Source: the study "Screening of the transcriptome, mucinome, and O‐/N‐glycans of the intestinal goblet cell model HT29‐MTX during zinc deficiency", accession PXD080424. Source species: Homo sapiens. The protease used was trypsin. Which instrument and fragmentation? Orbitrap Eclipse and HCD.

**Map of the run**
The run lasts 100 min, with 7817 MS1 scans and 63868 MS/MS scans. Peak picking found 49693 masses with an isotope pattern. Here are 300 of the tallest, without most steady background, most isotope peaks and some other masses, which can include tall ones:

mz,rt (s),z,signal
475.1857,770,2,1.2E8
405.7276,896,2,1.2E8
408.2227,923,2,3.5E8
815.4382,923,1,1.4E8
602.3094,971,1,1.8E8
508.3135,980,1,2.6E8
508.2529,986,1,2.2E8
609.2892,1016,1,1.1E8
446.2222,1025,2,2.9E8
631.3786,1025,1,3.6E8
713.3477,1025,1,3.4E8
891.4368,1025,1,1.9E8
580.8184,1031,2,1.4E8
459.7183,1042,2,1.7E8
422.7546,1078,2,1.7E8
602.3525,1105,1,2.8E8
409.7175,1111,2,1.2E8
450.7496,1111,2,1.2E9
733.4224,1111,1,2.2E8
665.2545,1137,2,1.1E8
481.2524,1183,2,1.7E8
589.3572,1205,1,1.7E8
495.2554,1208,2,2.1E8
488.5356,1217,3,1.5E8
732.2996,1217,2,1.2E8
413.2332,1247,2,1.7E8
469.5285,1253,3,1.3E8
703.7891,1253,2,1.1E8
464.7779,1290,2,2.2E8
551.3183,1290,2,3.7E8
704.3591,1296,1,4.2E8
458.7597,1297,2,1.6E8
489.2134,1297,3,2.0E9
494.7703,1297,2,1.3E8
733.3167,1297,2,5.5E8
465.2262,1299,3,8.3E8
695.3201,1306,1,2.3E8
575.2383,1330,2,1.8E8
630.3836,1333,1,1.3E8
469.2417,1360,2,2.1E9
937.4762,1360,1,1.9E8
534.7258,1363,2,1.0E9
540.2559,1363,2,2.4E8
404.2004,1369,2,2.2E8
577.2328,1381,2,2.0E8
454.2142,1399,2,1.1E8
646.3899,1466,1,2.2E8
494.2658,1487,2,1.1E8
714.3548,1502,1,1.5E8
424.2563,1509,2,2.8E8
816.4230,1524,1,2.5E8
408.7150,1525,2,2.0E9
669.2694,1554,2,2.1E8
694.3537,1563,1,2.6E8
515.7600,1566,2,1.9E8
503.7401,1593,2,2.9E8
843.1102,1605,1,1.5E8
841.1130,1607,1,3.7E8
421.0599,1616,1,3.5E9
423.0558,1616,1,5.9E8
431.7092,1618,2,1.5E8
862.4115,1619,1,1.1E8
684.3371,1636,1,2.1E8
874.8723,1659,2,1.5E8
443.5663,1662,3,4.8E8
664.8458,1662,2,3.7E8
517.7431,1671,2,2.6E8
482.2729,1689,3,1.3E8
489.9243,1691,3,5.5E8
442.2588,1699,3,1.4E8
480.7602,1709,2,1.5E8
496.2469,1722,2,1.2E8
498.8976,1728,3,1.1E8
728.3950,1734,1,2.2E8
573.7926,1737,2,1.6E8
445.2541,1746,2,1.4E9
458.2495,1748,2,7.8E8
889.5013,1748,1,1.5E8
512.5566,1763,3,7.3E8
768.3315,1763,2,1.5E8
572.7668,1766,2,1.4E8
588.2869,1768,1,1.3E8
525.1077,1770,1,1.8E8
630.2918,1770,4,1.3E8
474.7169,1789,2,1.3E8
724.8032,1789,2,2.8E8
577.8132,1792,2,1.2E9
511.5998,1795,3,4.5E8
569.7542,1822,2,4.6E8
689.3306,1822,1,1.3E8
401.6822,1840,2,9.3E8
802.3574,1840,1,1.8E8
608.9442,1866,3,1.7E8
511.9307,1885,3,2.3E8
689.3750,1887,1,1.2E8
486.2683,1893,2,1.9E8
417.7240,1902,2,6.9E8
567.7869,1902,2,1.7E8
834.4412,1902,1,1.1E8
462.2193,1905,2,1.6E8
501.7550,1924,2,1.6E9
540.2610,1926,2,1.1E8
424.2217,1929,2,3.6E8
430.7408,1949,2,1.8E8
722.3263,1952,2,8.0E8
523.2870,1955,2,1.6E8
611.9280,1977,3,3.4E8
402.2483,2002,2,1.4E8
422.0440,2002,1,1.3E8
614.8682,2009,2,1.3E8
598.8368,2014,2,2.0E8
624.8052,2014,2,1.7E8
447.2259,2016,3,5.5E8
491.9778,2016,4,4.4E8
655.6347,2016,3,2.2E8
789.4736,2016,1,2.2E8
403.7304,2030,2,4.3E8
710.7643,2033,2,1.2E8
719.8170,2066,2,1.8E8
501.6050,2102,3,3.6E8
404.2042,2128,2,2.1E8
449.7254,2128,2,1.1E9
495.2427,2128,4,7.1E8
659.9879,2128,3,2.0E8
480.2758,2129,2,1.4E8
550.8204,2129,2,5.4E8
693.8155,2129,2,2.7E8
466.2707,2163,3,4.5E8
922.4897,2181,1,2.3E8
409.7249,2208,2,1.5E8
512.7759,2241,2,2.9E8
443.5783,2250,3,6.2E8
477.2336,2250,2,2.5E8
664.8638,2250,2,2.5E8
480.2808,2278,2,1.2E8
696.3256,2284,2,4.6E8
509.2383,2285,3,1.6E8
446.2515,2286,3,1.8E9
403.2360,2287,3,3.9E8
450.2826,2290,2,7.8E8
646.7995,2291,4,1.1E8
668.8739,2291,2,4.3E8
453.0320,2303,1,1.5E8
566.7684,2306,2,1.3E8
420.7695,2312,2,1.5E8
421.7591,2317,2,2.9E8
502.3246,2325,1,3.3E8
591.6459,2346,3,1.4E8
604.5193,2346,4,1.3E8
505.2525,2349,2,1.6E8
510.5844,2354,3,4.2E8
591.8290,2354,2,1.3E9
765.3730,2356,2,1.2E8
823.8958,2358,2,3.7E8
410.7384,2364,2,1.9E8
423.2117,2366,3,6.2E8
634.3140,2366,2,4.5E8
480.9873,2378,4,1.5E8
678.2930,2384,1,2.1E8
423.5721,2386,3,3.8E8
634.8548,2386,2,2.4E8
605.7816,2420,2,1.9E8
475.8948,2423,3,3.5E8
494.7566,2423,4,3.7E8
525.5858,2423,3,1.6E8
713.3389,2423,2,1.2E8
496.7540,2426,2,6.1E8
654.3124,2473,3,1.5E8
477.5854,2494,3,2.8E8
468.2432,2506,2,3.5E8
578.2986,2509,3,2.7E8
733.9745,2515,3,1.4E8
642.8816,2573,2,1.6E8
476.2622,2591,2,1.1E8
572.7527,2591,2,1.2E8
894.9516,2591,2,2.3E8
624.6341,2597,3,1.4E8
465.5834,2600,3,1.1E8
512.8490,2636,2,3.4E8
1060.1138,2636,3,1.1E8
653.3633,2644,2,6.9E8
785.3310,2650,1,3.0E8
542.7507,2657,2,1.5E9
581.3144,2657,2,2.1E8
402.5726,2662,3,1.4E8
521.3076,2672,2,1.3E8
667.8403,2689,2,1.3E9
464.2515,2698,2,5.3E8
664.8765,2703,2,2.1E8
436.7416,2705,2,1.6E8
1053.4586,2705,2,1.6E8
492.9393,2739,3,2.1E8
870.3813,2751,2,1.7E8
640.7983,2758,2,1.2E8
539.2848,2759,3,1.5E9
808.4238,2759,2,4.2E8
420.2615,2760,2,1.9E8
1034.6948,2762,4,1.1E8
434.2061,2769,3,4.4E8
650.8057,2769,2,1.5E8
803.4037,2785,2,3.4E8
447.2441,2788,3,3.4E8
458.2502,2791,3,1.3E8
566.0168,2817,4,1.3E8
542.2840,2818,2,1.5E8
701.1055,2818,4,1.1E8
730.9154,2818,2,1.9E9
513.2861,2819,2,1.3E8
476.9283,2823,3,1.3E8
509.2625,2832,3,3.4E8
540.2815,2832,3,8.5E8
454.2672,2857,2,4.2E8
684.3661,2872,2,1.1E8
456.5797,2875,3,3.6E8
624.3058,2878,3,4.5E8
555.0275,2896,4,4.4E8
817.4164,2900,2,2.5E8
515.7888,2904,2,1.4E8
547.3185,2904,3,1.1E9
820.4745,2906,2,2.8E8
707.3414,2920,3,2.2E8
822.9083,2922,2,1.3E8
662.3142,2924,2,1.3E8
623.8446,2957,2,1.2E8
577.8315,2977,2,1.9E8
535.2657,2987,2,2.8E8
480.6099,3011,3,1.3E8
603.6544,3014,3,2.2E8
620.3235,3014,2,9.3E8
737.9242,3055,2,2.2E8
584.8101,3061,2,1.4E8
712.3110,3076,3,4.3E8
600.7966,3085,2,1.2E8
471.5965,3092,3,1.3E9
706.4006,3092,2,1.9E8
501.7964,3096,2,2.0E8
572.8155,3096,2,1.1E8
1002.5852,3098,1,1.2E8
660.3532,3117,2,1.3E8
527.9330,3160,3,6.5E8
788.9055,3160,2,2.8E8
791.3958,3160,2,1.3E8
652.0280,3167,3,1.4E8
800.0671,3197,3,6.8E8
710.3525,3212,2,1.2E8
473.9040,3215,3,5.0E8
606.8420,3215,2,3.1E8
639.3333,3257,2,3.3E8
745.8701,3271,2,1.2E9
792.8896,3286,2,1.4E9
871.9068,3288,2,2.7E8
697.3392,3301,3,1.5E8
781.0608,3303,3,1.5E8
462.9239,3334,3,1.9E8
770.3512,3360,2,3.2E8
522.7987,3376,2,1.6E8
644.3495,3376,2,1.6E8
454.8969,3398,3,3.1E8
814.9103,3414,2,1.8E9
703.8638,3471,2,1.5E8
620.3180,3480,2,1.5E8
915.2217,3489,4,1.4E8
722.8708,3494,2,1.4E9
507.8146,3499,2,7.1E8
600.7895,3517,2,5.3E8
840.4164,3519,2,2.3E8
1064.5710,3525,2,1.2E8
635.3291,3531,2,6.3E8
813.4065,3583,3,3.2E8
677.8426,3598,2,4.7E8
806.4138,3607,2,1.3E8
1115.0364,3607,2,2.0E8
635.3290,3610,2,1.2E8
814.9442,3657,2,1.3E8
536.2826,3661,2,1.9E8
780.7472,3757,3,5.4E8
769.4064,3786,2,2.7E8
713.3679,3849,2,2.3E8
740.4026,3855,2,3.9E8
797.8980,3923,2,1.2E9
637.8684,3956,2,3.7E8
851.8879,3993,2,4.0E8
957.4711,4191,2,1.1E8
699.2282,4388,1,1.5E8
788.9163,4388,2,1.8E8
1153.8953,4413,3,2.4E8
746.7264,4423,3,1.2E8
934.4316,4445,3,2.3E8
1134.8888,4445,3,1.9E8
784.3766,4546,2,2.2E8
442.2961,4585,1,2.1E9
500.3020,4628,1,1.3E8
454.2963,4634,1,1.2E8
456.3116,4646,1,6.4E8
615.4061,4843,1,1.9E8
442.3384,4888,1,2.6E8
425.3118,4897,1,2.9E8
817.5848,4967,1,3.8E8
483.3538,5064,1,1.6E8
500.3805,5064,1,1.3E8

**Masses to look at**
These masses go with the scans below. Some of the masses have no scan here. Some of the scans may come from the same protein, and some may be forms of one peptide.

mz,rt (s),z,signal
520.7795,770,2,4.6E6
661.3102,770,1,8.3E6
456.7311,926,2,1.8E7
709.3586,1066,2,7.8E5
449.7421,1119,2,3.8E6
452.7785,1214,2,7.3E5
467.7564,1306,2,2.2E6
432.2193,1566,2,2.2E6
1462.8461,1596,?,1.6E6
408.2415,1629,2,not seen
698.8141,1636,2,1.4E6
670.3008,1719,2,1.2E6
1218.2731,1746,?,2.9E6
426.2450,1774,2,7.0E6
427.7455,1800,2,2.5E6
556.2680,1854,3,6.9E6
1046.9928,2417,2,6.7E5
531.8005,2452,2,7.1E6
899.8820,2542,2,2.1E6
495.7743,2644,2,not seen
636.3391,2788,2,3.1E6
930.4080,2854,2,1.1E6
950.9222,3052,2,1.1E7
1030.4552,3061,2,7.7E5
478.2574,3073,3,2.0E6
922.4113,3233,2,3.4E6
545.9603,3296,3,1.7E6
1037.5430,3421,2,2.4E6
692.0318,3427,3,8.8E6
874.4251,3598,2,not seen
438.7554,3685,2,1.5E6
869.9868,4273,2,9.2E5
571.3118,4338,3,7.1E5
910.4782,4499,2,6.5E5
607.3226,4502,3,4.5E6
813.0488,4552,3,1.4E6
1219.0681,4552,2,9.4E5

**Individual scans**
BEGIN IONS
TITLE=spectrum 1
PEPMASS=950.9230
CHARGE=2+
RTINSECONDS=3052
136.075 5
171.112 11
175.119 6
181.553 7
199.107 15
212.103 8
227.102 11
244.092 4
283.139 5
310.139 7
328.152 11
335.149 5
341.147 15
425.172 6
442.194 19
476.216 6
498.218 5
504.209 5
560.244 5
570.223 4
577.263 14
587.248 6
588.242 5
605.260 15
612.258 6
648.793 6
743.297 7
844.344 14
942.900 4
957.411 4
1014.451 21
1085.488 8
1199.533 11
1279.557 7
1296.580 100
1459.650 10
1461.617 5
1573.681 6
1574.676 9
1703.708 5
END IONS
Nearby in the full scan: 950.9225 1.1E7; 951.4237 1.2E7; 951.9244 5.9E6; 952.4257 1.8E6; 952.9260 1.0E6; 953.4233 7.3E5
Ions assigned: y1+ +R = 175.119; y2+ +C(+57.02) = 335.149; y3+ +Y = 498.218; y4+ +N = 612.258; y5+ +M = 743.297; y6+ +T = 844.344; y8+ +GL = 1014.451; y9+ +A = 1085.488; y10+ +N = 1199.533; y11+ +P = 1296.580; y11++ = 648.793; y12+ +Y = 1459.650; y13+ +N = 1573.681; b2+ +TP = 199.107; b3+ +E = 328.152; b4+ +N = 442.194; b5+ +Y = 605.260; y11-NH3+ = 1279.557; b3-H2O+ = 310.139; b4-NH3+ = 425.172; b5-H2O+ = 587.248; a2+ = 171.112; a5+ = 577.263; int(PN) = 212.103; int(PE) = 227.102; int(EN) = 244.092; int(PNA) = 283.139; int(PEN) = 341.147; int(PENY) = 504.209; imm(Y) = 136.075; y13+ iso1 = 1574.676
Candidate: TPENYPNAGLTMNYC(+57.02)R
Confidence in the match: high, 99%
Also possible: none in contention

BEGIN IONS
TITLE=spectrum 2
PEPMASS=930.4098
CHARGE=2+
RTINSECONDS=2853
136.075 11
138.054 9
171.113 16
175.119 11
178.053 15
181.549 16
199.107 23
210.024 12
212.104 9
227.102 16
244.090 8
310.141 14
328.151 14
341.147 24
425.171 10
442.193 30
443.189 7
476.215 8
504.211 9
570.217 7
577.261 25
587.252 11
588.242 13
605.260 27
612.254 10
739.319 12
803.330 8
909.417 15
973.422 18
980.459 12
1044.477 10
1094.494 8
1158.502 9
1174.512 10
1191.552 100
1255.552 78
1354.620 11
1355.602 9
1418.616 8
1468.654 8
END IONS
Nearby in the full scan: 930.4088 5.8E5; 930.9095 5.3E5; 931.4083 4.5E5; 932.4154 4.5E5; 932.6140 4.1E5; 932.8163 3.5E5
Relative to scan 1, the neutral mass is about 41.03 Da lighter. The peaks in common include scan 1's b2+, b3+, b4+, b5+ and y1+. Shifted by that mass: scan 1's y8+ to 973.422, y10+ to 1158.502, y11+ to 1255.552, y12+ to 1418.616.
Ions assigned: y1+ +R = 175.119; y8+ = 973.422; y10+ +NA = 1158.502; y11+ +P = 1255.552; y12+ +Y = 1418.616; b2+ +TP = 199.107; b3+ +E = 328.151; b4+ +N = 442.193; b5+ +Y = 605.260; y6-CH4SO+ = 739.319; y9-CH4SO+ = 980.459; y11-CH4SO+ = 1191.552; y12-CH4SO+ = 1354.620; y13-CH4SO+ = 1468.654; b3-H2O+ = 310.141; b4-NH3+ = 425.171; b5-H2O+ = 587.252; a2+ = 171.113; a5+ = 577.261; int(PN) = 212.104; int(PE) = 227.102; int(PEN) = 341.147; int(LTM(+15.99)N) = 476.215; int(PENY) = 504.211; imm(Y) = 136.075
Candidate: TPENYPNAGLTM(+15.99)NYCR
Confidence in the match: high, 99%
Also possible: none in contention

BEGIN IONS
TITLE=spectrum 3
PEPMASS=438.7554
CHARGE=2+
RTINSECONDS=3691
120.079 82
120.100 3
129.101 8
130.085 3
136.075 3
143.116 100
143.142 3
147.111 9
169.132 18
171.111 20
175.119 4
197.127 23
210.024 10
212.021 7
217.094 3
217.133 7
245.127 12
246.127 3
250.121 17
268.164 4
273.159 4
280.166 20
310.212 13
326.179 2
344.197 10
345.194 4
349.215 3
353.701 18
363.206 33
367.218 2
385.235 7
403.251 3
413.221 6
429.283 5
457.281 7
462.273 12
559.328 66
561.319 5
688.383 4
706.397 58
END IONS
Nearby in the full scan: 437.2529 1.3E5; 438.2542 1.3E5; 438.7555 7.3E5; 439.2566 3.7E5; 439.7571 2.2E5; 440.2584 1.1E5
Ions assigned: y1+ +K = 147.111; y2+ +C = 250.121; y3+ +L = 363.206; y4+ +V = 462.273; y5+ +P = 559.328; y5++ = 280.166; y6+ +F = 706.397; y6++ = 353.701; b2+ +GI = 171.111; y1-H2O+ = 129.101; y1-NH3+ = 130.085; y6-NH3++ = 345.194; a2+ = 143.116; int(PV-CO) = 169.132; int(PV) = 197.127; int(FP-CO) = 217.133; int(FP) = 245.127; int(PVL) = 310.212; int(FPV) = 344.197; int(PVLC) = 413.221; int(IFPV) = 457.281; imm(F) = 120.079
Candidate: GIFPVLCK
Confidence in the match: high, 99%
Also possible: none in contention

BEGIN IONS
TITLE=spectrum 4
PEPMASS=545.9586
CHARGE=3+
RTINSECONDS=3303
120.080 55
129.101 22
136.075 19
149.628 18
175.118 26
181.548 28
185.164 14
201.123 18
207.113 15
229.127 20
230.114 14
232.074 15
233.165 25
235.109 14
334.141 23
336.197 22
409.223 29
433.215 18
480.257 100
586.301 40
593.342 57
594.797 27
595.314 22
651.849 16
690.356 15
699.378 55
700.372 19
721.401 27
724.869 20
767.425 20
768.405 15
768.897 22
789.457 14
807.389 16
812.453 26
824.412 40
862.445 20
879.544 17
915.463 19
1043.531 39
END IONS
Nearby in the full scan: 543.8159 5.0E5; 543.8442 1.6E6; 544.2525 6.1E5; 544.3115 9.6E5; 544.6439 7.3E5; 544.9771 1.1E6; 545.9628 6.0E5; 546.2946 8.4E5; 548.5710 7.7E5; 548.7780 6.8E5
Ions assigned: y1+ +R = 175.118; y3+ +YA = 409.223; y4+ +A = 480.257; y5+ +I = 593.342; y6+ +Q = 721.401; y7+ +C = 824.412; y13++ = 768.897; b2+ +VT = 201.123; b5+ +NRD = 586.301; b6+ +I = 699.378; b7+ +I = 812.453; b8+ +C = 915.463; b9+ +Q = 1043.531; y2-NH3+ = 229.127; y7-NH3+ = 807.389; int(AY-CO) = 207.113; int(CQ) = 232.074; int(AY) = 235.109; imm(Y) = 136.075
Candidate: VTNRDIICQIAYAR
Confidence in the match: high, 99%
Also possible: none in contention

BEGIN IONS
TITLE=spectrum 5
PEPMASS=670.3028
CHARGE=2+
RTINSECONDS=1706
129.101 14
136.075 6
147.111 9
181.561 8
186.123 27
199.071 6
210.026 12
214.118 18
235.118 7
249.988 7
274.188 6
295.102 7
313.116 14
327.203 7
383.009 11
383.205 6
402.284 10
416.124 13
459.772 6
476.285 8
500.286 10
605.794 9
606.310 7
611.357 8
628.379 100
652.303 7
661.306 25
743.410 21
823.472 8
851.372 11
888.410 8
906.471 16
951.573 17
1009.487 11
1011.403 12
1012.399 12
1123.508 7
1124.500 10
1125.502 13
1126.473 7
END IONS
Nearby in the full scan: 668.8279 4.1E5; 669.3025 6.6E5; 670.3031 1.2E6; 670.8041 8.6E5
Ions assigned: y1+ +K = 147.111; y3+ +RV = 402.284; y5+ +PE = 628.379; y6+ +D = 743.410; y7+ +Y = 906.471; y8+ +C = 1009.487; y9+ +N = 1123.508; y1-H2O+ = 129.101; y5-NH3+ = 611.357; b2-H2O+ = 199.071; b3-H2O+ = 313.116; b4-H2O+ = 416.124; precursor-H2O++ = 661.306; int(PER) = 383.205; imm(Y) = 136.075
Candidate: ESNCYDPERVK
Confidence in the match: high, 99%
Also possible: none in contention

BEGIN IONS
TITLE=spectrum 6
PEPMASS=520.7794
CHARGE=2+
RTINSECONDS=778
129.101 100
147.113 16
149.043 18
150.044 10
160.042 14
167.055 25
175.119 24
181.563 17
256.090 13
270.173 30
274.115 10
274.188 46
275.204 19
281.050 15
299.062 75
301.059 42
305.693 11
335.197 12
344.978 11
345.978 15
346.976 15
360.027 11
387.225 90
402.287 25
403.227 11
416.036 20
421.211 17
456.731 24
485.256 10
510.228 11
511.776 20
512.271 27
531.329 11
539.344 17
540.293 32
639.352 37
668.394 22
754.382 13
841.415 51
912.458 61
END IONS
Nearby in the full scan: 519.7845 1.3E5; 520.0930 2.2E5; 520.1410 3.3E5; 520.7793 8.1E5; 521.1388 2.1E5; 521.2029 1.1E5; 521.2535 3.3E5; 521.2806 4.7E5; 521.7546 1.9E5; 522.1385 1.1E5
Ions assigned: y1+ +R = 175.119; y2+ +V = 274.188; y3+ +E = 403.227; y4+ +H = 540.293; y5+ +V = 639.352; y6+ +D = 754.382; y7+ +S = 841.415; y7++ = 421.211; y8+ +A = 912.458; y8++ = 456.731; precursor-H2O++ = 511.776; precursor-NH3++ = 512.271
Candidate: KASDVHEVR
Confidence in the match: high, 99%
Also possible: none in contention

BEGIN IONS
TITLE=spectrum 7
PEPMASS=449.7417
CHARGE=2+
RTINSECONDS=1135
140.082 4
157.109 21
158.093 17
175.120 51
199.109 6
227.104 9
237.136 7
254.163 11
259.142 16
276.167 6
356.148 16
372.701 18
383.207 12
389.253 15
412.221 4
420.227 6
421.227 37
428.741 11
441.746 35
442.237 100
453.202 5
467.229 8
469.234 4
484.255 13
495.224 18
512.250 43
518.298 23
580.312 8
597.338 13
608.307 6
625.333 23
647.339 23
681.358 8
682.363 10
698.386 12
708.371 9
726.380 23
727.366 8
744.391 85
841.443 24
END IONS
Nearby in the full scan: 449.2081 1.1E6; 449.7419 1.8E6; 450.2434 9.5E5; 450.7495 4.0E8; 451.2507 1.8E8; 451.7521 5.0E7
Ions assigned: y1+ +R = 175.120; b2+ +TP = 199.109; b6+ = 469.234; y1-H2O+ = 157.109; y1-NH3+ = 158.093; y5-NH3+ = 484.255; y8-H2O+ = 682.363
Candidate: TPAGAATPGR
Confidence in the match: very low, 25%
Also possible: none in contention

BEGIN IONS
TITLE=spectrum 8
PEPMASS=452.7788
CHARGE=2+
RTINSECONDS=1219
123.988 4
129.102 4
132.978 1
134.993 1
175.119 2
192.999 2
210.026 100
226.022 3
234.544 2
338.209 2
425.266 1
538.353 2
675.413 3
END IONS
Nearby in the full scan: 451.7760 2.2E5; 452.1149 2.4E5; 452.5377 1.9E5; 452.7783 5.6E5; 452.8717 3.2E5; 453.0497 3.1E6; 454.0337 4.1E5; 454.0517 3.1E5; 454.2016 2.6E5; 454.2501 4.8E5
Ions assigned: y1+ +R = 175.119; y3+ +HL = 425.266; y4+ +L = 538.353; y5+ +H = 675.413; y5++ = 338.209
Candidate: TKHLHLR
Confidence in the match: fairly high, 90%
Also possible: none in contention

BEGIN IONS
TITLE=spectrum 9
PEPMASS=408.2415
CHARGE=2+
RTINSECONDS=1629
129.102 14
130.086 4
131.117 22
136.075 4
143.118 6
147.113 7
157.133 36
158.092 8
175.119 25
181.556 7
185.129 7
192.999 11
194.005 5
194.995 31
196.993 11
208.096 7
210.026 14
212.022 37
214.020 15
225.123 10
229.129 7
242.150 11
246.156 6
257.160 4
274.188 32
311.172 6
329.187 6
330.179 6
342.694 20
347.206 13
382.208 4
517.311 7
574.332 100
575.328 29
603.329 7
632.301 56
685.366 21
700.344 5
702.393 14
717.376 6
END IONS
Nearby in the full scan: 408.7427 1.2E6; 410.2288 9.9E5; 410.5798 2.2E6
Ions assigned: y1+ +R = 175.119; y2+ +A = 246.156; y3+ +T = 347.206; y5+ +GL = 517.311; y6+ +G = 574.332; y7+ +Q = 702.393; b2+ +LQ = 242.150; y1-NH3+ = 158.092; y2-NH3+ = 229.129; y3-NH3+ = 330.179; y7-NH3+ = 685.366; y7-H2O++ = 342.694; b2-NH3+ = 225.123
Candidate: LQGGLTAR
Confidence in the match: high, 99%
Also possible: none in contention

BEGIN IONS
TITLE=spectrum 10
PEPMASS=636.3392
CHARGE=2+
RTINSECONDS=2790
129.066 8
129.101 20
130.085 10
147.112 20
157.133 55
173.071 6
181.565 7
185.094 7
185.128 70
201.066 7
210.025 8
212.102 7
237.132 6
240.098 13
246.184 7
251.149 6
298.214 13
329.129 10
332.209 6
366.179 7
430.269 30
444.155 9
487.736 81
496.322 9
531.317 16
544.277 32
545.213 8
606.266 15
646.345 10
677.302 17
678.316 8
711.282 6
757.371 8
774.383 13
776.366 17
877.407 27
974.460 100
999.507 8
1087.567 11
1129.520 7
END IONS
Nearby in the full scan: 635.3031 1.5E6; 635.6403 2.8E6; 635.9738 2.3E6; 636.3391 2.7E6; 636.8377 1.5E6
Ions assigned: y1+ +K = 147.112; y2+ +V = 246.184; y4+ +PS = 430.269; y5+ +T = 531.317; y6+ +D = 646.345; y8+ +CQ = 877.407; y9+ +P = 974.460; y9++ = 487.736; y10++ +L = 544.277; b2+ +AI = 185.128; b3+ +L = 298.214; y1-H2O+ = 129.101; y1-NH3+ = 130.085; y7-NH3+ = 757.371; a2+ = 157.133; int(PS) = 185.094; int(PCQ) = 329.129; int(PCQD) = 444.155
Candidate: AILPCQDTPSVK
Confidence in the match: high, 99%
Also possible: none in contention

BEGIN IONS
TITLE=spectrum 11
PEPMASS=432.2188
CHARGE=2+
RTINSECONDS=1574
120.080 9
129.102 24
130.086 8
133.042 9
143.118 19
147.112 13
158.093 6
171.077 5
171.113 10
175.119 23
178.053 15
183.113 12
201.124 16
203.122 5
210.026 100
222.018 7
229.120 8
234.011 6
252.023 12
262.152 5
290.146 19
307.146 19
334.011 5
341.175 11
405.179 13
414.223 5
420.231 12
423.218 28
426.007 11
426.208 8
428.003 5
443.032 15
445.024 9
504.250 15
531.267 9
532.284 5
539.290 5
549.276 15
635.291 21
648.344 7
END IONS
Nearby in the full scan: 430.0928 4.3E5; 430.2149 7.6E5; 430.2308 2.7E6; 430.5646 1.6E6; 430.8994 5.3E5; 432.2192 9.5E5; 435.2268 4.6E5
Ions assigned: y1+ +K = 147.112; y2+ +C(+57.02) = 307.146; y3+ +L = 420.231; y4+ +E = 549.276; y5+ +V = 648.344; y1-H2O+ = 129.102; y1-NH3+ = 130.086; y4-H2O+ = 531.267; b5-H2O+ = 539.290; precursor-H2O++ = 423.218; imm(C(cam)) = 133.042
Candidate: QSVELC(+57.02)K
Confidence in the match: high, 99%
Also possible: none in contention

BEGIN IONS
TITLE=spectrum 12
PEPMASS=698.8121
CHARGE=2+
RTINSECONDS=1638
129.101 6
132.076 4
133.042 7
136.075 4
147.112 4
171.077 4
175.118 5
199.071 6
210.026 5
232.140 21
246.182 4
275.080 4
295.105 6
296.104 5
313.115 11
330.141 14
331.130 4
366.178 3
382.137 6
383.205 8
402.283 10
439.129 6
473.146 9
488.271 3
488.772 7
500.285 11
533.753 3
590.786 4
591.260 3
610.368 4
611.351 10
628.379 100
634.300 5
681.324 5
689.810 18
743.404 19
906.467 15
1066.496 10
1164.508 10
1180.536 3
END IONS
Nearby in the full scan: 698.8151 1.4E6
Compared with scan 5, this peptide measures about 57.02 Da heavier. Shared peaks include scan 5's y1+, y3+, y5+, y6+ and y7+. Moved by the same mass: scan 5's y8+ to 1066.496, y9+ to 1180.536.
Ions assigned: y1+ +K = 147.112; y2+ +V = 246.182; y3+ +R = 402.283; y5+ +PE = 628.379; y6+ +D = 743.404; y7+ +Y = 906.467; y8+ +C(+57.02) = 1066.496; y8++ = 533.753; y9+ +N = 1180.536; b3+ +ESN = 331.130; y1-H2O+ = 129.101; y5-H2O+ = 610.368; y5-NH3+ = 611.351; b2-H2O+ = 199.071; b3-H2O+ = 313.115; b4-H2O+ = 473.146; precursor-H2O++ = 689.810; int(NC(+57.02)) = 275.080; int(PER) = 383.205; int(C(+57.02)YD) = 439.129; imm(C(cam)) = 133.042; imm(Y) = 136.075
Candidate: ESNC(+57.02)YDPERVK
Confidence in the match: high, 99%
Also possible: none in contention

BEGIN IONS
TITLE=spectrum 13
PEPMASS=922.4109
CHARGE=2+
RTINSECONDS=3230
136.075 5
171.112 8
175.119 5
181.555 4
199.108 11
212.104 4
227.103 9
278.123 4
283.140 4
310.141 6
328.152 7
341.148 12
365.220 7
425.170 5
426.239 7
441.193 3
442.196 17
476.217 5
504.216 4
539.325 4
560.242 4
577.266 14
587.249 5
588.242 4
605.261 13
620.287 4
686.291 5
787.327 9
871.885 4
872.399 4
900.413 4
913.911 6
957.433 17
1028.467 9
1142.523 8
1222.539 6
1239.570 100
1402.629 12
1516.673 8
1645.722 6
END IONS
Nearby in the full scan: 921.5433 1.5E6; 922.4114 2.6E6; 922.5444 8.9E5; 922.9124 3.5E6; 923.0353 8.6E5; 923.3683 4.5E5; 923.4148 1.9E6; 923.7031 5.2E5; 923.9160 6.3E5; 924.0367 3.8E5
Compared with scan 1, the neutral mass is about 57.02 Da lighter. Shared peaks include scan 1's b2+, b3+, b4+, b5+ and y1+. Shifted by that mass: that scan's y3+ to 441.193, y6+ to 787.327, y8+ to 957.433, y9+ to 1028.467, y10+ to 1142.523.
Ions assigned: y1+ +R = 175.119; y3+ +YC = 441.193; y6+ +TMN = 787.327; y7+ +L = 900.413; y8+ +G = 957.433; y9+ +A = 1028.467; y10+ +N = 1142.523; y11+ +P = 1239.570; y11++ = 620.287; y12+ +Y = 1402.629; y13+ +N = 1516.673; y14+ +E = 1645.722; y15++ +P = 871.885; b2+ +TP = 199.108; b3+ +E = 328.152; b4+ +N = 442.196; b5+ +Y = 605.261; y11-NH3+ = 1222.539; b3-H2O+ = 310.141; b4-NH3+ = 425.170; b5-H2O+ = 587.249; b5-NH3+ = 588.242; a2+ = 171.112; a5+ = 577.266; precursor-NH3++ = 913.911; int(PN) = 212.104; int(PE) = 227.103; int(PNA) = 283.140; int(PEN) = 341.148; imm(Y) = 136.075
Candidate: TPENYPNAGLTMNYCR
Confidence in the match: high, 99%
Also possible: none in contention

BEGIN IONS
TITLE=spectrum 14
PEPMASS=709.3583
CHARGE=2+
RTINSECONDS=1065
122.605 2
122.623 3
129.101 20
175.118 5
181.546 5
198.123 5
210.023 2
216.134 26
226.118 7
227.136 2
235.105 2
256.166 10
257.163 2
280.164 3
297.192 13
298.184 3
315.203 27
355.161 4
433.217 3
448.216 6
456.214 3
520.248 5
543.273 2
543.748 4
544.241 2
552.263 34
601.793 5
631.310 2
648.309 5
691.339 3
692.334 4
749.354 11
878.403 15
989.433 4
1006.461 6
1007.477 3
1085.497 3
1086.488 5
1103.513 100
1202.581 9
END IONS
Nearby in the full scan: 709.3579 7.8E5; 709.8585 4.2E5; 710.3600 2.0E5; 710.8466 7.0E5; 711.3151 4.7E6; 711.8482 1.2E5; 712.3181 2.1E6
Ions assigned: y1+ +R = 175.118; y5+ = 433.217; y6+ +S = 520.248; y7+ +Q = 648.309; y8+ +T = 749.354; y9+ +E = 878.403; y10+ +Q = 1006.461; y11+ +P = 1103.513; y11++ = 552.263; y12+ +V = 1202.581; y12++ = 601.793; b2+ +SK = 216.134; b3+ +V = 315.203; y10-NH3+ = 989.433; y11-H2O+ = 1085.497; y11-NH3+ = 1086.488; y11-NH3++ = 543.748; b2-H2O+ = 198.123; b3-H2O+ = 297.192; int(PQ) = 226.118; int(PQE) = 355.161; int(PQET) = 456.214
Candidate: SKVPQETQSGGGSR
Confidence in the match: high, 99%
Also possible: none in contention

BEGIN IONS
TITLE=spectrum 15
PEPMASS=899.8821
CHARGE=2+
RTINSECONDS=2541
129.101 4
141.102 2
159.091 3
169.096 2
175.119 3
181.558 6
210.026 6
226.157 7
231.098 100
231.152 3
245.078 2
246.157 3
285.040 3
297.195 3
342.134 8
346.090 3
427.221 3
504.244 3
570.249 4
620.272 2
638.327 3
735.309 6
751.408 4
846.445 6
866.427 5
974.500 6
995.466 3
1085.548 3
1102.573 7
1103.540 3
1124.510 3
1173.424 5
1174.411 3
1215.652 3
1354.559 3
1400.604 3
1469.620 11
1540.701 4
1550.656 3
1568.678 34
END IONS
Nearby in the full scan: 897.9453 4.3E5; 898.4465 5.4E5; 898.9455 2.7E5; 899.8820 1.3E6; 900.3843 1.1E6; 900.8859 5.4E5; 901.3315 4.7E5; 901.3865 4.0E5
Ions assigned: y2+ +PD = 231.098; b2+ +AP = 169.096; b3+ +K = 297.195; b7+ = 751.408; b8+ +D = 866.427; b9+ +E = 995.466; b10+ +E = 1124.510; b11++ +D = 620.272; b12+ +D = 1354.559; b13+ +D = 1469.620; b13++ = 735.309; b14+ +V = 1568.678; b14-H2O+ = 1550.656; a2+ = 141.102; int(PK) = 226.157; int(ED) = 245.078; int(PED) = 342.134; int(DDD) = 346.090
Candidate: APKPEDIDEEDDDVPD
Confidence in the match: high, 99%
Also possible: none in contention

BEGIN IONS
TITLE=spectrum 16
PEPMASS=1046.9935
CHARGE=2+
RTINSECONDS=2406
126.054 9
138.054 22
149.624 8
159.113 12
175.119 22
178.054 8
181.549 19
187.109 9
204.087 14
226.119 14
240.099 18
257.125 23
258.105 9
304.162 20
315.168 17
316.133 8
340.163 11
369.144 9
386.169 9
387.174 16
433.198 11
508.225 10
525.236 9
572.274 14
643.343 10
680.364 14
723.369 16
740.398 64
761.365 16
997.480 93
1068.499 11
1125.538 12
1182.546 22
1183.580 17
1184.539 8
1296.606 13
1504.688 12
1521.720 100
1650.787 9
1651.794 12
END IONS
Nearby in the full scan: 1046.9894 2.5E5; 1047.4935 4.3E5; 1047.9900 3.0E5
Ions assigned: y1+ +R = 175.119; y2+ +E = 304.162; y3+ +E = 433.198; y5+ +PL = 643.343; y6+ +P = 740.398; y8+ +PC(+57.02) = 997.480; y9+ +A = 1068.499; y10+ +G = 1125.538; y11+ +G = 1182.546; y12+ +N = 1296.606; y14+ +PQ = 1521.720; y14++ = 761.365; b2+ +SV = 187.109; b3+ +Q = 315.168; b5+ +QE = 572.274; y6-NH3+ = 723.369; y14-NH3+ = 1504.688; a2+ = 159.113; int(PQ) = 226.119; int(QQ) = 257.125; int(PQN) = 340.163; int(QQE) = 386.169
Candidate: SVQQEPQNGGAPC(+57.02)PPLEER
Confidence in the match: high, 99%
Also possible: none in contention

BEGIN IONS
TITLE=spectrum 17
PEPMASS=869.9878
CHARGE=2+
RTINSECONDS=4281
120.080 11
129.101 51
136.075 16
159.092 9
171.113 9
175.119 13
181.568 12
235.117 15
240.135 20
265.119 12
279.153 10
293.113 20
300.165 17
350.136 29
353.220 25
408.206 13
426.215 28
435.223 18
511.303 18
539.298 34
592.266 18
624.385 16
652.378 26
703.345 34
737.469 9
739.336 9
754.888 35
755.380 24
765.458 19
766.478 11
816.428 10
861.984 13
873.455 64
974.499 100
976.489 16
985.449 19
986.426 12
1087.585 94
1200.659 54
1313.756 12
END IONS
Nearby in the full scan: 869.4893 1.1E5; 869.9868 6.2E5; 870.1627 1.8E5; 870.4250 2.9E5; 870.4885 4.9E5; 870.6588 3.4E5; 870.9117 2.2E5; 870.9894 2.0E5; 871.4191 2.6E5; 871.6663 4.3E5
Ions assigned: y1+ +R = 175.119; y6+ = 703.345; y7+ +I = 816.428; y8+ +G = 873.455; y9+ +T = 974.499; y10+ +L = 1087.585; y11+ +L = 1200.659; y12+ +L = 1313.756; b2+ +(-17.03)-QK = 240.135; b3+ +W = 426.215; b4+ +L = 539.298; b5+ +L = 652.378; b6+ +L = 765.458; b3-H2O+ = 408.206; a4+ = 511.303; a5+ = 624.385; a6+ = 737.469; int(GI) = 171.113; imm(W) = 159.092
Candidate: (-17.03)-QKWLLLTGISAQQNR
Confidence in the match: high, 99%
Also possible: none in contention

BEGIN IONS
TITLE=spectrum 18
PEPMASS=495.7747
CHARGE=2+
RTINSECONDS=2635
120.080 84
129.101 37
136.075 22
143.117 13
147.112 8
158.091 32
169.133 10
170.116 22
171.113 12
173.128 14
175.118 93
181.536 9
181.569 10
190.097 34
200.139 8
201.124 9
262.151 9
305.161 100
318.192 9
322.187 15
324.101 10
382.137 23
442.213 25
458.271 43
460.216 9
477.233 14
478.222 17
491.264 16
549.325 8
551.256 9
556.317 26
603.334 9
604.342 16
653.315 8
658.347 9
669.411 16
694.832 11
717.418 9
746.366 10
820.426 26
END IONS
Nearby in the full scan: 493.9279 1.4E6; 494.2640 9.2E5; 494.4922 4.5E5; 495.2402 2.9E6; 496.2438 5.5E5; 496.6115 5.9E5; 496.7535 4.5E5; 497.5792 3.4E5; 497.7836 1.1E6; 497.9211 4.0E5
Ions assigned: y1+ +R = 175.118; y2+ +S = 262.151; y5+ +TGA = 491.264; y6+ +L = 604.342; y7+ +L = 717.418; y8+ +C = 820.426; b2+ +AV = 171.113; b7+ = 658.347; y1-NH3+ = 158.091; a2+ = 143.117
Candidate: AVCLLTGASR
Confidence in the match: high, 99%
Also possible: none in contention

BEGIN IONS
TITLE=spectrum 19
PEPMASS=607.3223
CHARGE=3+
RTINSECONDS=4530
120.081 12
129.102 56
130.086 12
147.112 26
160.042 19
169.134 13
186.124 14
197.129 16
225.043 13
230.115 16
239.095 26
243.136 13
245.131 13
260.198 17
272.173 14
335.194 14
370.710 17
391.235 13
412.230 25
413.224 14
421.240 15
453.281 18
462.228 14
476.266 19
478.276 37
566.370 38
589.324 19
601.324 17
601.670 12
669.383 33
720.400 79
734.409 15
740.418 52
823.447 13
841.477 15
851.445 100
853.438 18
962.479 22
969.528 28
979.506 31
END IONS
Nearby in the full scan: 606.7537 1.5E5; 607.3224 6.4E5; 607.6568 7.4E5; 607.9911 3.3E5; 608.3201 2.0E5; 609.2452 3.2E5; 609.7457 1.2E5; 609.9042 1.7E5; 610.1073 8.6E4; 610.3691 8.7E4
Ions assigned: y1+ +K = 147.112; y2+ +I = 260.198; y3+ +M = 391.235; y4+ +S = 478.276; y6+ +LE = 720.400; y7+ +M = 851.445; y8+ +Q = 979.506; b5+ = 453.281; b6+ +I = 566.370; b7+ +C = 669.383; b7++ = 335.194; b8+ +A = 740.418; b8++ = 370.710; b9+ +T = 841.477; b9++ = 421.240; b10+ +Q = 969.528; y1-H2O+ = 129.102; y1-NH3+ = 130.086; y8-NH3+ = 962.479; b3-H2O++ = 120.081; b9-H2O+ = 823.447; b9-H2O++ = 412.230; b10-H2O++ = 476.266; precursor-H2O+++ = 601.324; int(PV-CO) = 169.134; int(GK) = 186.124; int(PV) = 197.129; int(TQ) = 230.115; int(LE) = 243.136; int(PVIC) = 413.224
Candidate: AGKPVICATQMLESMIK
Confidence in the match: high, 99%
Also possible: none in contention

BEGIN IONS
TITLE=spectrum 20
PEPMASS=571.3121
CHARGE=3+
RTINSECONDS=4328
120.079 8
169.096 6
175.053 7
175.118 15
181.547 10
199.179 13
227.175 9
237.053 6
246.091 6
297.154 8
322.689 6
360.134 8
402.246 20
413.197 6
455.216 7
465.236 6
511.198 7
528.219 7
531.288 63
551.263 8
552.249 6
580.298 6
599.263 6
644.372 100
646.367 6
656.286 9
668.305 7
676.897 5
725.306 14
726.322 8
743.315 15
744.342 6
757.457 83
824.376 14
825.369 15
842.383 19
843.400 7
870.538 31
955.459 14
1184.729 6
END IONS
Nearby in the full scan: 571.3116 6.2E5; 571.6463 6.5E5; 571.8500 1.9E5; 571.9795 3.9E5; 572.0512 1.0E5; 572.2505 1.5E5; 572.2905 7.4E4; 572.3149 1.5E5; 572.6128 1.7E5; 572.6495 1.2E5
Ions assigned: y1+ +R = 175.118; y3+ +NL = 402.246; y4+ +E = 531.288; y5+ +L = 644.372; y5++ = 322.689; y6+ +L = 757.457; y7+ +I = 870.538; y13++ = 676.897; b2+ +AC = 175.053; b3+ +A = 246.091; b4+ +N = 360.134; b6+ +PA = 528.219; b7+ +A = 599.263; b8+ +G = 656.286; b9+ +S = 743.315; b10+ +V = 842.383; b11+ +I = 955.459; b6-NH3+ = 511.198; b9-H2O+ = 725.306; b10-H2O+ = 824.376; int(PA) = 169.096; int(IL-CO) = 199.179; int(IL) = 227.175; int(PAAG) = 297.154
Candidate: ACANPAAGSVILLENLR
Confidence in the match: high, 99%
Also possible: none in contention

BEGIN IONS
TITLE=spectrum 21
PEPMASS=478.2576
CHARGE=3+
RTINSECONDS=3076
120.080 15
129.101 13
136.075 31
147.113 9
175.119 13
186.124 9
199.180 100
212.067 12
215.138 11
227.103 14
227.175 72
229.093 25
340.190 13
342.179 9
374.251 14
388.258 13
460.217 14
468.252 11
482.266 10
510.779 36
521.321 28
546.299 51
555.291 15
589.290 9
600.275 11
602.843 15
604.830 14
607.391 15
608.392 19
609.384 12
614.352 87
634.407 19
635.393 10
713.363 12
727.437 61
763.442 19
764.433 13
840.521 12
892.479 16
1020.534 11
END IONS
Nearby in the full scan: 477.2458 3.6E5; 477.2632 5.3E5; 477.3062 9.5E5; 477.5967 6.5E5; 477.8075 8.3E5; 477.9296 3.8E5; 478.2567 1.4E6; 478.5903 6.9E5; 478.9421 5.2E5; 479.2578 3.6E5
Ions assigned: y1+ +K = 147.113; y3+ +AR = 374.251; y4+ +F = 521.321; y5+ +L = 634.407; y6+ +E = 763.442; y7+ +E = 892.479; y8++ +A = 482.266; y9+ +G = 1020.534; y9++ = 510.779; y10++ +A = 546.299; y11++ +L = 602.843; b2+ +NN = 229.093; b3+ +L = 342.179; y1-H2O+ = 129.101; b2-NH3+ = 212.067; imm(F) = 120.080
Candidate: NNLAGAEELFARK
Confidence in the match: high, 99%
Also possible: none in contention

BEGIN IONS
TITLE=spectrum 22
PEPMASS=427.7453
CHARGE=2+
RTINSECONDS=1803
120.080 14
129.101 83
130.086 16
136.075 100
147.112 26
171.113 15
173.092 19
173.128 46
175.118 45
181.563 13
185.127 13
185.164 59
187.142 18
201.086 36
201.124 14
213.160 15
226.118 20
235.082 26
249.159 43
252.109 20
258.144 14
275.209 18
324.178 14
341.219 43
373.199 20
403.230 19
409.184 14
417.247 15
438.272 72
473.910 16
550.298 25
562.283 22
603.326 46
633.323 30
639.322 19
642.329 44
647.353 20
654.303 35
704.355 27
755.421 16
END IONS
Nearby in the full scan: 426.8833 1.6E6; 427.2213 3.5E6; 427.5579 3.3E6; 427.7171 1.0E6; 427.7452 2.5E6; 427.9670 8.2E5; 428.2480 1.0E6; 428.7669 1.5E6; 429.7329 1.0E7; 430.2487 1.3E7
Ions assigned: y1+ +K = 147.112; y3+ +PP = 341.219; y4+ +P = 438.272; y6+ +CT = 642.329; b2+ +VL = 213.160; y1-H2O+ = 129.101; y1-NH3+ = 130.086; a2+ = 185.164
Candidate: VLCTPPPK
Confidence in the match: high, 99%
Also possible: none in contention

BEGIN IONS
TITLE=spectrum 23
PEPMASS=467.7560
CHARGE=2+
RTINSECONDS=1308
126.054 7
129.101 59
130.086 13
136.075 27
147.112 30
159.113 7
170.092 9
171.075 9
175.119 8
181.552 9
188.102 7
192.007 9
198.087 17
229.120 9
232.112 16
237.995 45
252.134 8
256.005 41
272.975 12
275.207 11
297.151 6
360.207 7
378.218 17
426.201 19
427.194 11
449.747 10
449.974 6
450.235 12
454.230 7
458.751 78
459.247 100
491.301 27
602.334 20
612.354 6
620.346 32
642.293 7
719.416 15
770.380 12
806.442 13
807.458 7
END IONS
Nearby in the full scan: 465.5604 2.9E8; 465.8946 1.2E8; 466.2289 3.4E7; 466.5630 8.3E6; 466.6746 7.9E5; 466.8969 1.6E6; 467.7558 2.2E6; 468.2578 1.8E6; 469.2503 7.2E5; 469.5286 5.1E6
Compared with scan 11, the neutral mass is about 71.07 Da heavier. Shared peaks include scan 11's y1+. Moved by the same mass: scan 11's y2+ to 378.218 (y3+ here), y3+ to 491.301 (y4+ here), y4+ to 620.346 (y5+ here), y5+ to 719.416 (y6+ here).
Ions assigned: y1+ +K = 147.112; y2+ +K = 275.207; y3+ +C = 378.218; y4+ +L = 491.301; y5+ +E = 620.346; y6+ +V = 719.416; y6++ = 360.207; y7+ +S = 806.442; y1-H2O+ = 129.101; y1-NH3+ = 130.086; y5-H2O+ = 602.334; b2-H2O+ = 198.087; b3-H2O+ = 297.151; b4-H2O+ = 426.201; b6-H2O+ = 642.293; b7-H2O+ = 770.380; a2+ = 188.102; precursor-H2O++ = 458.751; precursor-NH3++ = 459.247; int(VE) = 229.120; int(CK) = 232.112
Candidate: QSVELCKK
Confidence in the match: high, 99%
Also possible: none in contention

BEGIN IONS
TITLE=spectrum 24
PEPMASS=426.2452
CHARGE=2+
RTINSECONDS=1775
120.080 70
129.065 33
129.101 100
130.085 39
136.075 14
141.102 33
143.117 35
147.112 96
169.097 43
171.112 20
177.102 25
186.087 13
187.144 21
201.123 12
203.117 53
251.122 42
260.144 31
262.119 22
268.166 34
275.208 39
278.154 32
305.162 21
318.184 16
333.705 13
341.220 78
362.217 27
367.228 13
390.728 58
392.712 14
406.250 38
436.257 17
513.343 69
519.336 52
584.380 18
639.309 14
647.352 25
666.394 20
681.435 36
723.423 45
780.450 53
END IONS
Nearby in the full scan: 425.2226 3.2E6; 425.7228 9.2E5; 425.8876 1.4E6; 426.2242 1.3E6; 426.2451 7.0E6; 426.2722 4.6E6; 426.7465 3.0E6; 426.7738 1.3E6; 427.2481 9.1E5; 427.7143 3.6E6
Ions assigned: y1+ +K = 147.112; y2+ +K = 275.208; y3+ +M = 406.250; y4+ +L = 519.336; y5+ +F = 666.394; y5++ = 333.705; y6+ +G = 723.423; y6++ = 362.217; y7+ +G = 780.450; y7++ = 390.728; b2+ +AG = 129.065; b3+ +G = 186.087; y1-H2O+ = 129.101; y1-NH3+ = 130.085; int(MK) = 260.144; int(GGF) = 262.119; int(GFL) = 318.184; imm(F) = 120.080
Candidate: AGGFLMKK
Confidence in the match: high, 99%
Also possible: none in contention
Likely also present: VAPAPAVVK (2+), giving b2+ = 171.112; b3+ = 268.166; b5+ = 436.257; y5+ = 513.343; y6+ = 584.380; y7+ = 681.435

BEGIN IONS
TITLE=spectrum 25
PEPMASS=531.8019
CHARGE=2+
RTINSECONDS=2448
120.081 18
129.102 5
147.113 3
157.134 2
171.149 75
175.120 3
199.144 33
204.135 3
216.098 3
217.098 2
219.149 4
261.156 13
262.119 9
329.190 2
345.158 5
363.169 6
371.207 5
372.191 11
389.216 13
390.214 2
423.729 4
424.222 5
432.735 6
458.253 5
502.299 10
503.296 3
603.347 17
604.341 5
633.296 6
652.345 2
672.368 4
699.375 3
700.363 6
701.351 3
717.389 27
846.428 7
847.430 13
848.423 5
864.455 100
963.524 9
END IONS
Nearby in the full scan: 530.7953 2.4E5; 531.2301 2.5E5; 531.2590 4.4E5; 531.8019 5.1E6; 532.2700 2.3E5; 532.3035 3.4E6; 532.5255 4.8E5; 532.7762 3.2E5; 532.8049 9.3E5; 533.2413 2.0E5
Ions assigned: y1+ +K = 147.113; y2+ +G = 204.135; y3+ +G = 261.156; y4+ +Q = 389.216; y5+ +L = 502.299; y6+ +T = 603.347; y7+ +N = 717.389; y8+ +F = 864.455; y8++ = 432.735; y9+ +V = 963.524; b2+ +VV = 199.144; y1-H2O+ = 129.102; y4-H2O+ = 371.207; y4-NH3+ = 372.191; y7-H2O+ = 699.375; y7-NH3+ = 700.363; y8-NH3+ = 847.430; y8-H2O++ = 423.729; y8-NH3++ = 424.222; a2+ = 171.149; int(NT) = 216.098; int(FN) = 262.119; int(FNT-H2O) = 345.158; int(FNT) = 363.169; imm(F) = 120.081
Candidate: VVFNTLQGGK
Confidence in the match: high, 99%
Also possible: none in contention

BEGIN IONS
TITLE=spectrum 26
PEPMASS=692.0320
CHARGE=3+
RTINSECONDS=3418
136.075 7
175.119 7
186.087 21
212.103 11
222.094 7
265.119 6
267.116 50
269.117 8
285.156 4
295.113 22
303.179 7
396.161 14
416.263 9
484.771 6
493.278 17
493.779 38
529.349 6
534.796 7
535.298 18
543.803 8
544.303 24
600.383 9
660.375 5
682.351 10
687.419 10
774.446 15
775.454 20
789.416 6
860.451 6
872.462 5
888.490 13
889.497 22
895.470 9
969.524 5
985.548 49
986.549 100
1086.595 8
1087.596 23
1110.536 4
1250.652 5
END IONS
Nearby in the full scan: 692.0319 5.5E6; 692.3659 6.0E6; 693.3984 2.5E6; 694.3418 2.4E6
Ions assigned: y6+ = 660.375; y7+ +E = 789.416; y8+ +A = 860.451; y10+ +CF = 1110.536; y16++ = 895.470; b2+ +AN = 186.087; b3+ +V = 285.156
Candidate: ANVPNKVIQCFAETGQVQK
Confidence in the match: fairly high, 90%
Also possible: none in contention

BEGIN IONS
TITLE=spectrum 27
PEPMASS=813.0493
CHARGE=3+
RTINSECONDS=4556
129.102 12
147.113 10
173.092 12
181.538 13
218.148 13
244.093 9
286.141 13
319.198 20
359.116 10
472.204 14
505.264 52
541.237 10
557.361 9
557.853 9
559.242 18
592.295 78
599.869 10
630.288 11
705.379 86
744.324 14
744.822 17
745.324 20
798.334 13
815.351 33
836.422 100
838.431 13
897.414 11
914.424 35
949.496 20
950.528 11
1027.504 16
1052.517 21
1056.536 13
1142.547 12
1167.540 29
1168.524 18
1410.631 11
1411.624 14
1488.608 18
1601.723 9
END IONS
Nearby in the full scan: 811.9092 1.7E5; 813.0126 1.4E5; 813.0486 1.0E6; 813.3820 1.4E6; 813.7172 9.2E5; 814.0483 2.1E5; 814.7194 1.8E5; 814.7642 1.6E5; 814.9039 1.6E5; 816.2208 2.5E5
Ions assigned: y1+ +K = 147.113; y2+ +A = 218.148; y3+ +T = 319.198; y5+ +GE = 505.264; y6+ +S = 592.295; y7+ +L = 705.379; y8+ +M = 836.422; y9+ +I = 949.496; y10+ +C = 1052.517; y11+ +D = 1167.540; y14+ +DGA = 1410.631; b6+ = 559.242; b8+ +AN = 744.324; b9+ +A = 815.351; b10+ +V = 914.424; b11+ +L = 1027.504; b12+ +D = 1142.547; b16+ = 1488.608; b17+ +I = 1601.723; y1-H2O+ = 129.102; b9-NH3+ = 798.334; a2+ = 173.092; int(DGA) = 244.093; int(DVA) = 286.141; y14+ iso1 = 1411.624
Candidate: AEGSDVANAVLDGADCIMLSGETAK
Confidence in the match: high, 99%
Also possible: none in contention

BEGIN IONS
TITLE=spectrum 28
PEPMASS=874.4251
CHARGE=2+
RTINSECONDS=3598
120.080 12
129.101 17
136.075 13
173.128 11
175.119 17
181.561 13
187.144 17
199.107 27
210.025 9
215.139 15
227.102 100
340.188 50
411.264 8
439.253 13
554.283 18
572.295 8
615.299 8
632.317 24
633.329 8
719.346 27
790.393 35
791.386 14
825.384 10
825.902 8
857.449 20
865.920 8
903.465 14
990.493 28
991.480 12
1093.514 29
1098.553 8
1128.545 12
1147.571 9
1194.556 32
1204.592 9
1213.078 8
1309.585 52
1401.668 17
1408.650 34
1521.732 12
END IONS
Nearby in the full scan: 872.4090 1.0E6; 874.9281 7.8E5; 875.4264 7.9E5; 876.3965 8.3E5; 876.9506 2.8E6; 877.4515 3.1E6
Ions assigned: y1+ +R = 175.119; y6+ = 632.317; y7+ +S = 719.346; y8+ +A = 790.393; y9+ +L = 903.465; y10+ +S = 990.493; y11+ +C = 1093.514; y12+ +T = 1194.556; y13+ +D = 1309.585; y14+ +V = 1408.650; y15+ +I = 1521.732; y16++ +E = 825.902; b2+ +PE = 227.102; b3+ +I = 340.188; b4+ +V = 439.253; b5+ +D = 554.283; y6-NH3+ = 615.299; a2+ = 199.107; precursor-NH3++ = 865.920
Candidate: PEIVDTCSLASPASVCR
Confidence in the match: high, 99%
Also possible: none in contention

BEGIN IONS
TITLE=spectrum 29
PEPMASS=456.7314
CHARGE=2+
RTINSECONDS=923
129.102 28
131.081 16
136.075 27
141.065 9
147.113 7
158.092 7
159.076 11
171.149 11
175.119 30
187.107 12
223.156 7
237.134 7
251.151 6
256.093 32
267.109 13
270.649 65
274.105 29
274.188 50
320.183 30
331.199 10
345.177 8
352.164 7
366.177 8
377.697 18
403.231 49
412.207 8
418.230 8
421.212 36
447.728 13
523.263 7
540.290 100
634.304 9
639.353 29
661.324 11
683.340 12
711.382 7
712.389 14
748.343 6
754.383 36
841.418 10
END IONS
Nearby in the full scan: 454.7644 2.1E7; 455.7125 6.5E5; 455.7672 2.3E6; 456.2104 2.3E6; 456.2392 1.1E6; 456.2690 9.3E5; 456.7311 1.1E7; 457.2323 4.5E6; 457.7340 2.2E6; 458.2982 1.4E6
Relative to scan 6, the neutral mass is about 128.10 Da lighter. Recurring here: that scan's y1+, y2+, y3+, y4+, y5+, y6+, y7+ and y7++.
Ions assigned: y1+ +R = 175.119; y2+ +V = 274.188; y3+ +E = 403.231; y4+ +H = 540.290; y4++ = 270.649; y5+ +V = 639.353; y5++ = 320.183; y6+ +D = 754.383; y6++ = 377.697; y7+ +S = 841.418; y7++ = 421.212; b2+ +AS = 159.076; b3+ +D = 274.105; y1-NH3+ = 158.092; y4-NH3+ = 523.263; y7-H2O++ = 412.207; b2-H2O+ = 141.065; b3-H2O+ = 256.093; a2+ = 131.081; precursor-H2O++ = 447.728; int(VH) = 237.134; int(HE) = 267.109; int(DVH) = 352.164; int(VHE) = 366.177
Candidate: ASDVHEVR
Confidence in the match: high, 99%
Also possible: none in contention

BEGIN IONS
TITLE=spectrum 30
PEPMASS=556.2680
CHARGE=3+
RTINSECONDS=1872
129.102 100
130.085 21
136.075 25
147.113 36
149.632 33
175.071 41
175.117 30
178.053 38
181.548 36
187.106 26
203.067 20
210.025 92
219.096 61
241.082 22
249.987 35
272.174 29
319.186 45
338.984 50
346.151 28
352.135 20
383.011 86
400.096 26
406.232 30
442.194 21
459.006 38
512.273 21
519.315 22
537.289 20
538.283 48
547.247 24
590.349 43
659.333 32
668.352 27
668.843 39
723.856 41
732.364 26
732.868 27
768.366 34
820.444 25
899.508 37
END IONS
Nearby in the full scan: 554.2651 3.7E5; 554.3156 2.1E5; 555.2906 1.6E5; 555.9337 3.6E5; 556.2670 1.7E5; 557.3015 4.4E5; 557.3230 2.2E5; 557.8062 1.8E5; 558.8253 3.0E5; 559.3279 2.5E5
Ions assigned: no assignments
Candidate: unassigned

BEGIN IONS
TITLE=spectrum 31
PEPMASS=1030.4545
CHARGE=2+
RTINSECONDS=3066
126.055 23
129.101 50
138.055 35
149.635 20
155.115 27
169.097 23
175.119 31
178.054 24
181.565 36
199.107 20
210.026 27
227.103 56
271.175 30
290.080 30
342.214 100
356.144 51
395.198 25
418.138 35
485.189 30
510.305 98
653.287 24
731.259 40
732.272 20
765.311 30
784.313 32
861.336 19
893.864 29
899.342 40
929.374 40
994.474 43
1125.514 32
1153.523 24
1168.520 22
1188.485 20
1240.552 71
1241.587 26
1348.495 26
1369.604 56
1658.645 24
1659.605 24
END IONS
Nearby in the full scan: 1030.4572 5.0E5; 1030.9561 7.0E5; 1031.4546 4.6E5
Ions assigned: b3+ +KAA = 271.175; b4+ +A = 342.214; b6+ +PA = 510.305; b10+ = 994.474; b11+ +M = 1125.514; b12+ +D = 1240.552; b13+ +E = 1369.604; b14++ +C(+57.02) = 765.311; b15+ +E = 1658.645; b16++ +Q = 893.864; b17++ +A = 929.374; int(PEE) = 356.144; int(C(+57.02)EQ) = 418.138; int(PEEE) = 485.189
Candidate: KAAAPAPEEEMDEC(+57.02)EQALA
Confidence in the match: high, 99%
Also possible: none in contention

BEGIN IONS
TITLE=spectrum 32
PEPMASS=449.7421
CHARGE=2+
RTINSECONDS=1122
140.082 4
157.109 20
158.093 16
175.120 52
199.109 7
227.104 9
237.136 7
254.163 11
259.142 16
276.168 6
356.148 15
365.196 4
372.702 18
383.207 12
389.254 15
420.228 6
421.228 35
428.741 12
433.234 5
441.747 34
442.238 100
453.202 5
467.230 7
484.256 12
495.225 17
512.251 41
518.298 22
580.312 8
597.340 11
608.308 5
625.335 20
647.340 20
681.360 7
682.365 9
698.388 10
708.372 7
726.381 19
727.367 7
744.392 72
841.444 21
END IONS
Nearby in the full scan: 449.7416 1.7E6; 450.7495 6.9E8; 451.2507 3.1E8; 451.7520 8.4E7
Ions assigned: no assignments
Candidate: unidentified

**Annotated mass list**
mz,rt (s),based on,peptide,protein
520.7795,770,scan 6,KASDVHEVR,PKM
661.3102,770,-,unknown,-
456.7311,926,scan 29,ASDVHEVR,PKM
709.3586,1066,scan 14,SKVPQETQSGGGSR,LTBP1
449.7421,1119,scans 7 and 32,TPAGAATPGR (only a guess),"SF3B1, if the peptide is right"
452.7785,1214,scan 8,TKHLHLR,LTA4H
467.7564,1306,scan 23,QSVELCKK,CLTC (or a close relative)
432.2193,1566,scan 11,QSVELC(+57.02)K,CLTC (or a close relative)
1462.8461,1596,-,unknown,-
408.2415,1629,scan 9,LQGGLTAR,LGALS4
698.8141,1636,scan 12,ESNC(+57.02)YDPERVK,CLTC
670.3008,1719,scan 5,ESNCYDPERVK,CLTC
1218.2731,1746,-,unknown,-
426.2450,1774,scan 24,AGGFLMKK,PGK1
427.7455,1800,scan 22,VLCTPPPK,CD46
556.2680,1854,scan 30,unknown,-
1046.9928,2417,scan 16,SVQQEPQNGGAPC(+57.02)PPLEER,SBSPON
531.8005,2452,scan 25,VVFNTLQGGK,LGALS4
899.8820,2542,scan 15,APKPEDIDEEDDDVPD,BTF3L4
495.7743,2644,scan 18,AVCLLTGASR,SPR
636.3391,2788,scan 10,AILPCQDTPSVK,LTA4H
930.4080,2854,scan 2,TPENYPNAGLTM(+15.99)NYCR,PLG
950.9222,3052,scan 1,TPENYPNAGLTMNYC(+57.02)R,PLG
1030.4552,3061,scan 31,KAAAPAPEEEMDEC(+57.02)EQALA,EEF1G
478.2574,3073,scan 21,NNLAGAEELFARK,CLTC
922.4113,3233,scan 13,TPENYPNAGLTMNYCR,PLG
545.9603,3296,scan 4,VTNRDIICQIAYAR,RPL5
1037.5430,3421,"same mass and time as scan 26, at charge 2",ANVPNKVIQCFAETGQVQK,CLTC
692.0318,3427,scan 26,ANVPNKVIQCFAETGQVQK,CLTC
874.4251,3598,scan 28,PEIVDTCSLASPASVCR,LTA4H
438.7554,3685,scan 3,GIFPVLCK,PKM
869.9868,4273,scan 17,(-17.03)-QKWLLLTGISAQQNR,CLTC
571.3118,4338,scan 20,ACANPAAGSVILLENLR,PGK1
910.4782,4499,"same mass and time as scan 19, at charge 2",AGKPVICATQMLESMIK,PKM
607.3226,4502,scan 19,AGKPVICATQMLESMIK,PKM
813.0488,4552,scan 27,AEGSDVANAVLDGADCIMLSGETAK,PKM
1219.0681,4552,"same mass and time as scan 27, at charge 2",AEGSDVANAVLDGADCIMLSGETAK,PKM

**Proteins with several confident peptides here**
- Scans 3, 6, 19, 27 and 29: 5 peptides of Pyruvate kinase PKM (PKM, P14618). These scans cover residues 247-255, 320-336, 343-367 and 468-475 of its 531 residues.
- Scans 5, 11, 12, 17, 21, 23 and 26: 6 peptides of Clathrin heavy chain 1 (CLTC, Q00610). These scans cover residues 162-176, 355-367, 482-500, 750-760 and 1523-1530 of its 1675 residues. 2 of the peptides could also come from a close relative.
- Scans 8, 10 and 28: 3 peptides of Leukotriene A-4 hydrolase (LTA4H, P09960). These scans cover residues 2-25 and 143-154 of its 611 residues.
- Scans 9 and 25: 2 peptides of Galectin-4 (LGALS4, P56470). These scans cover residues 74-83 and 198-205 of its 323 residues.
- Scans 20 and 24: 2 peptides of Phosphoglycerate kinase 1 (PGK1, P00558). These scans cover residues 107-123 and 185-192 of its 417 residues.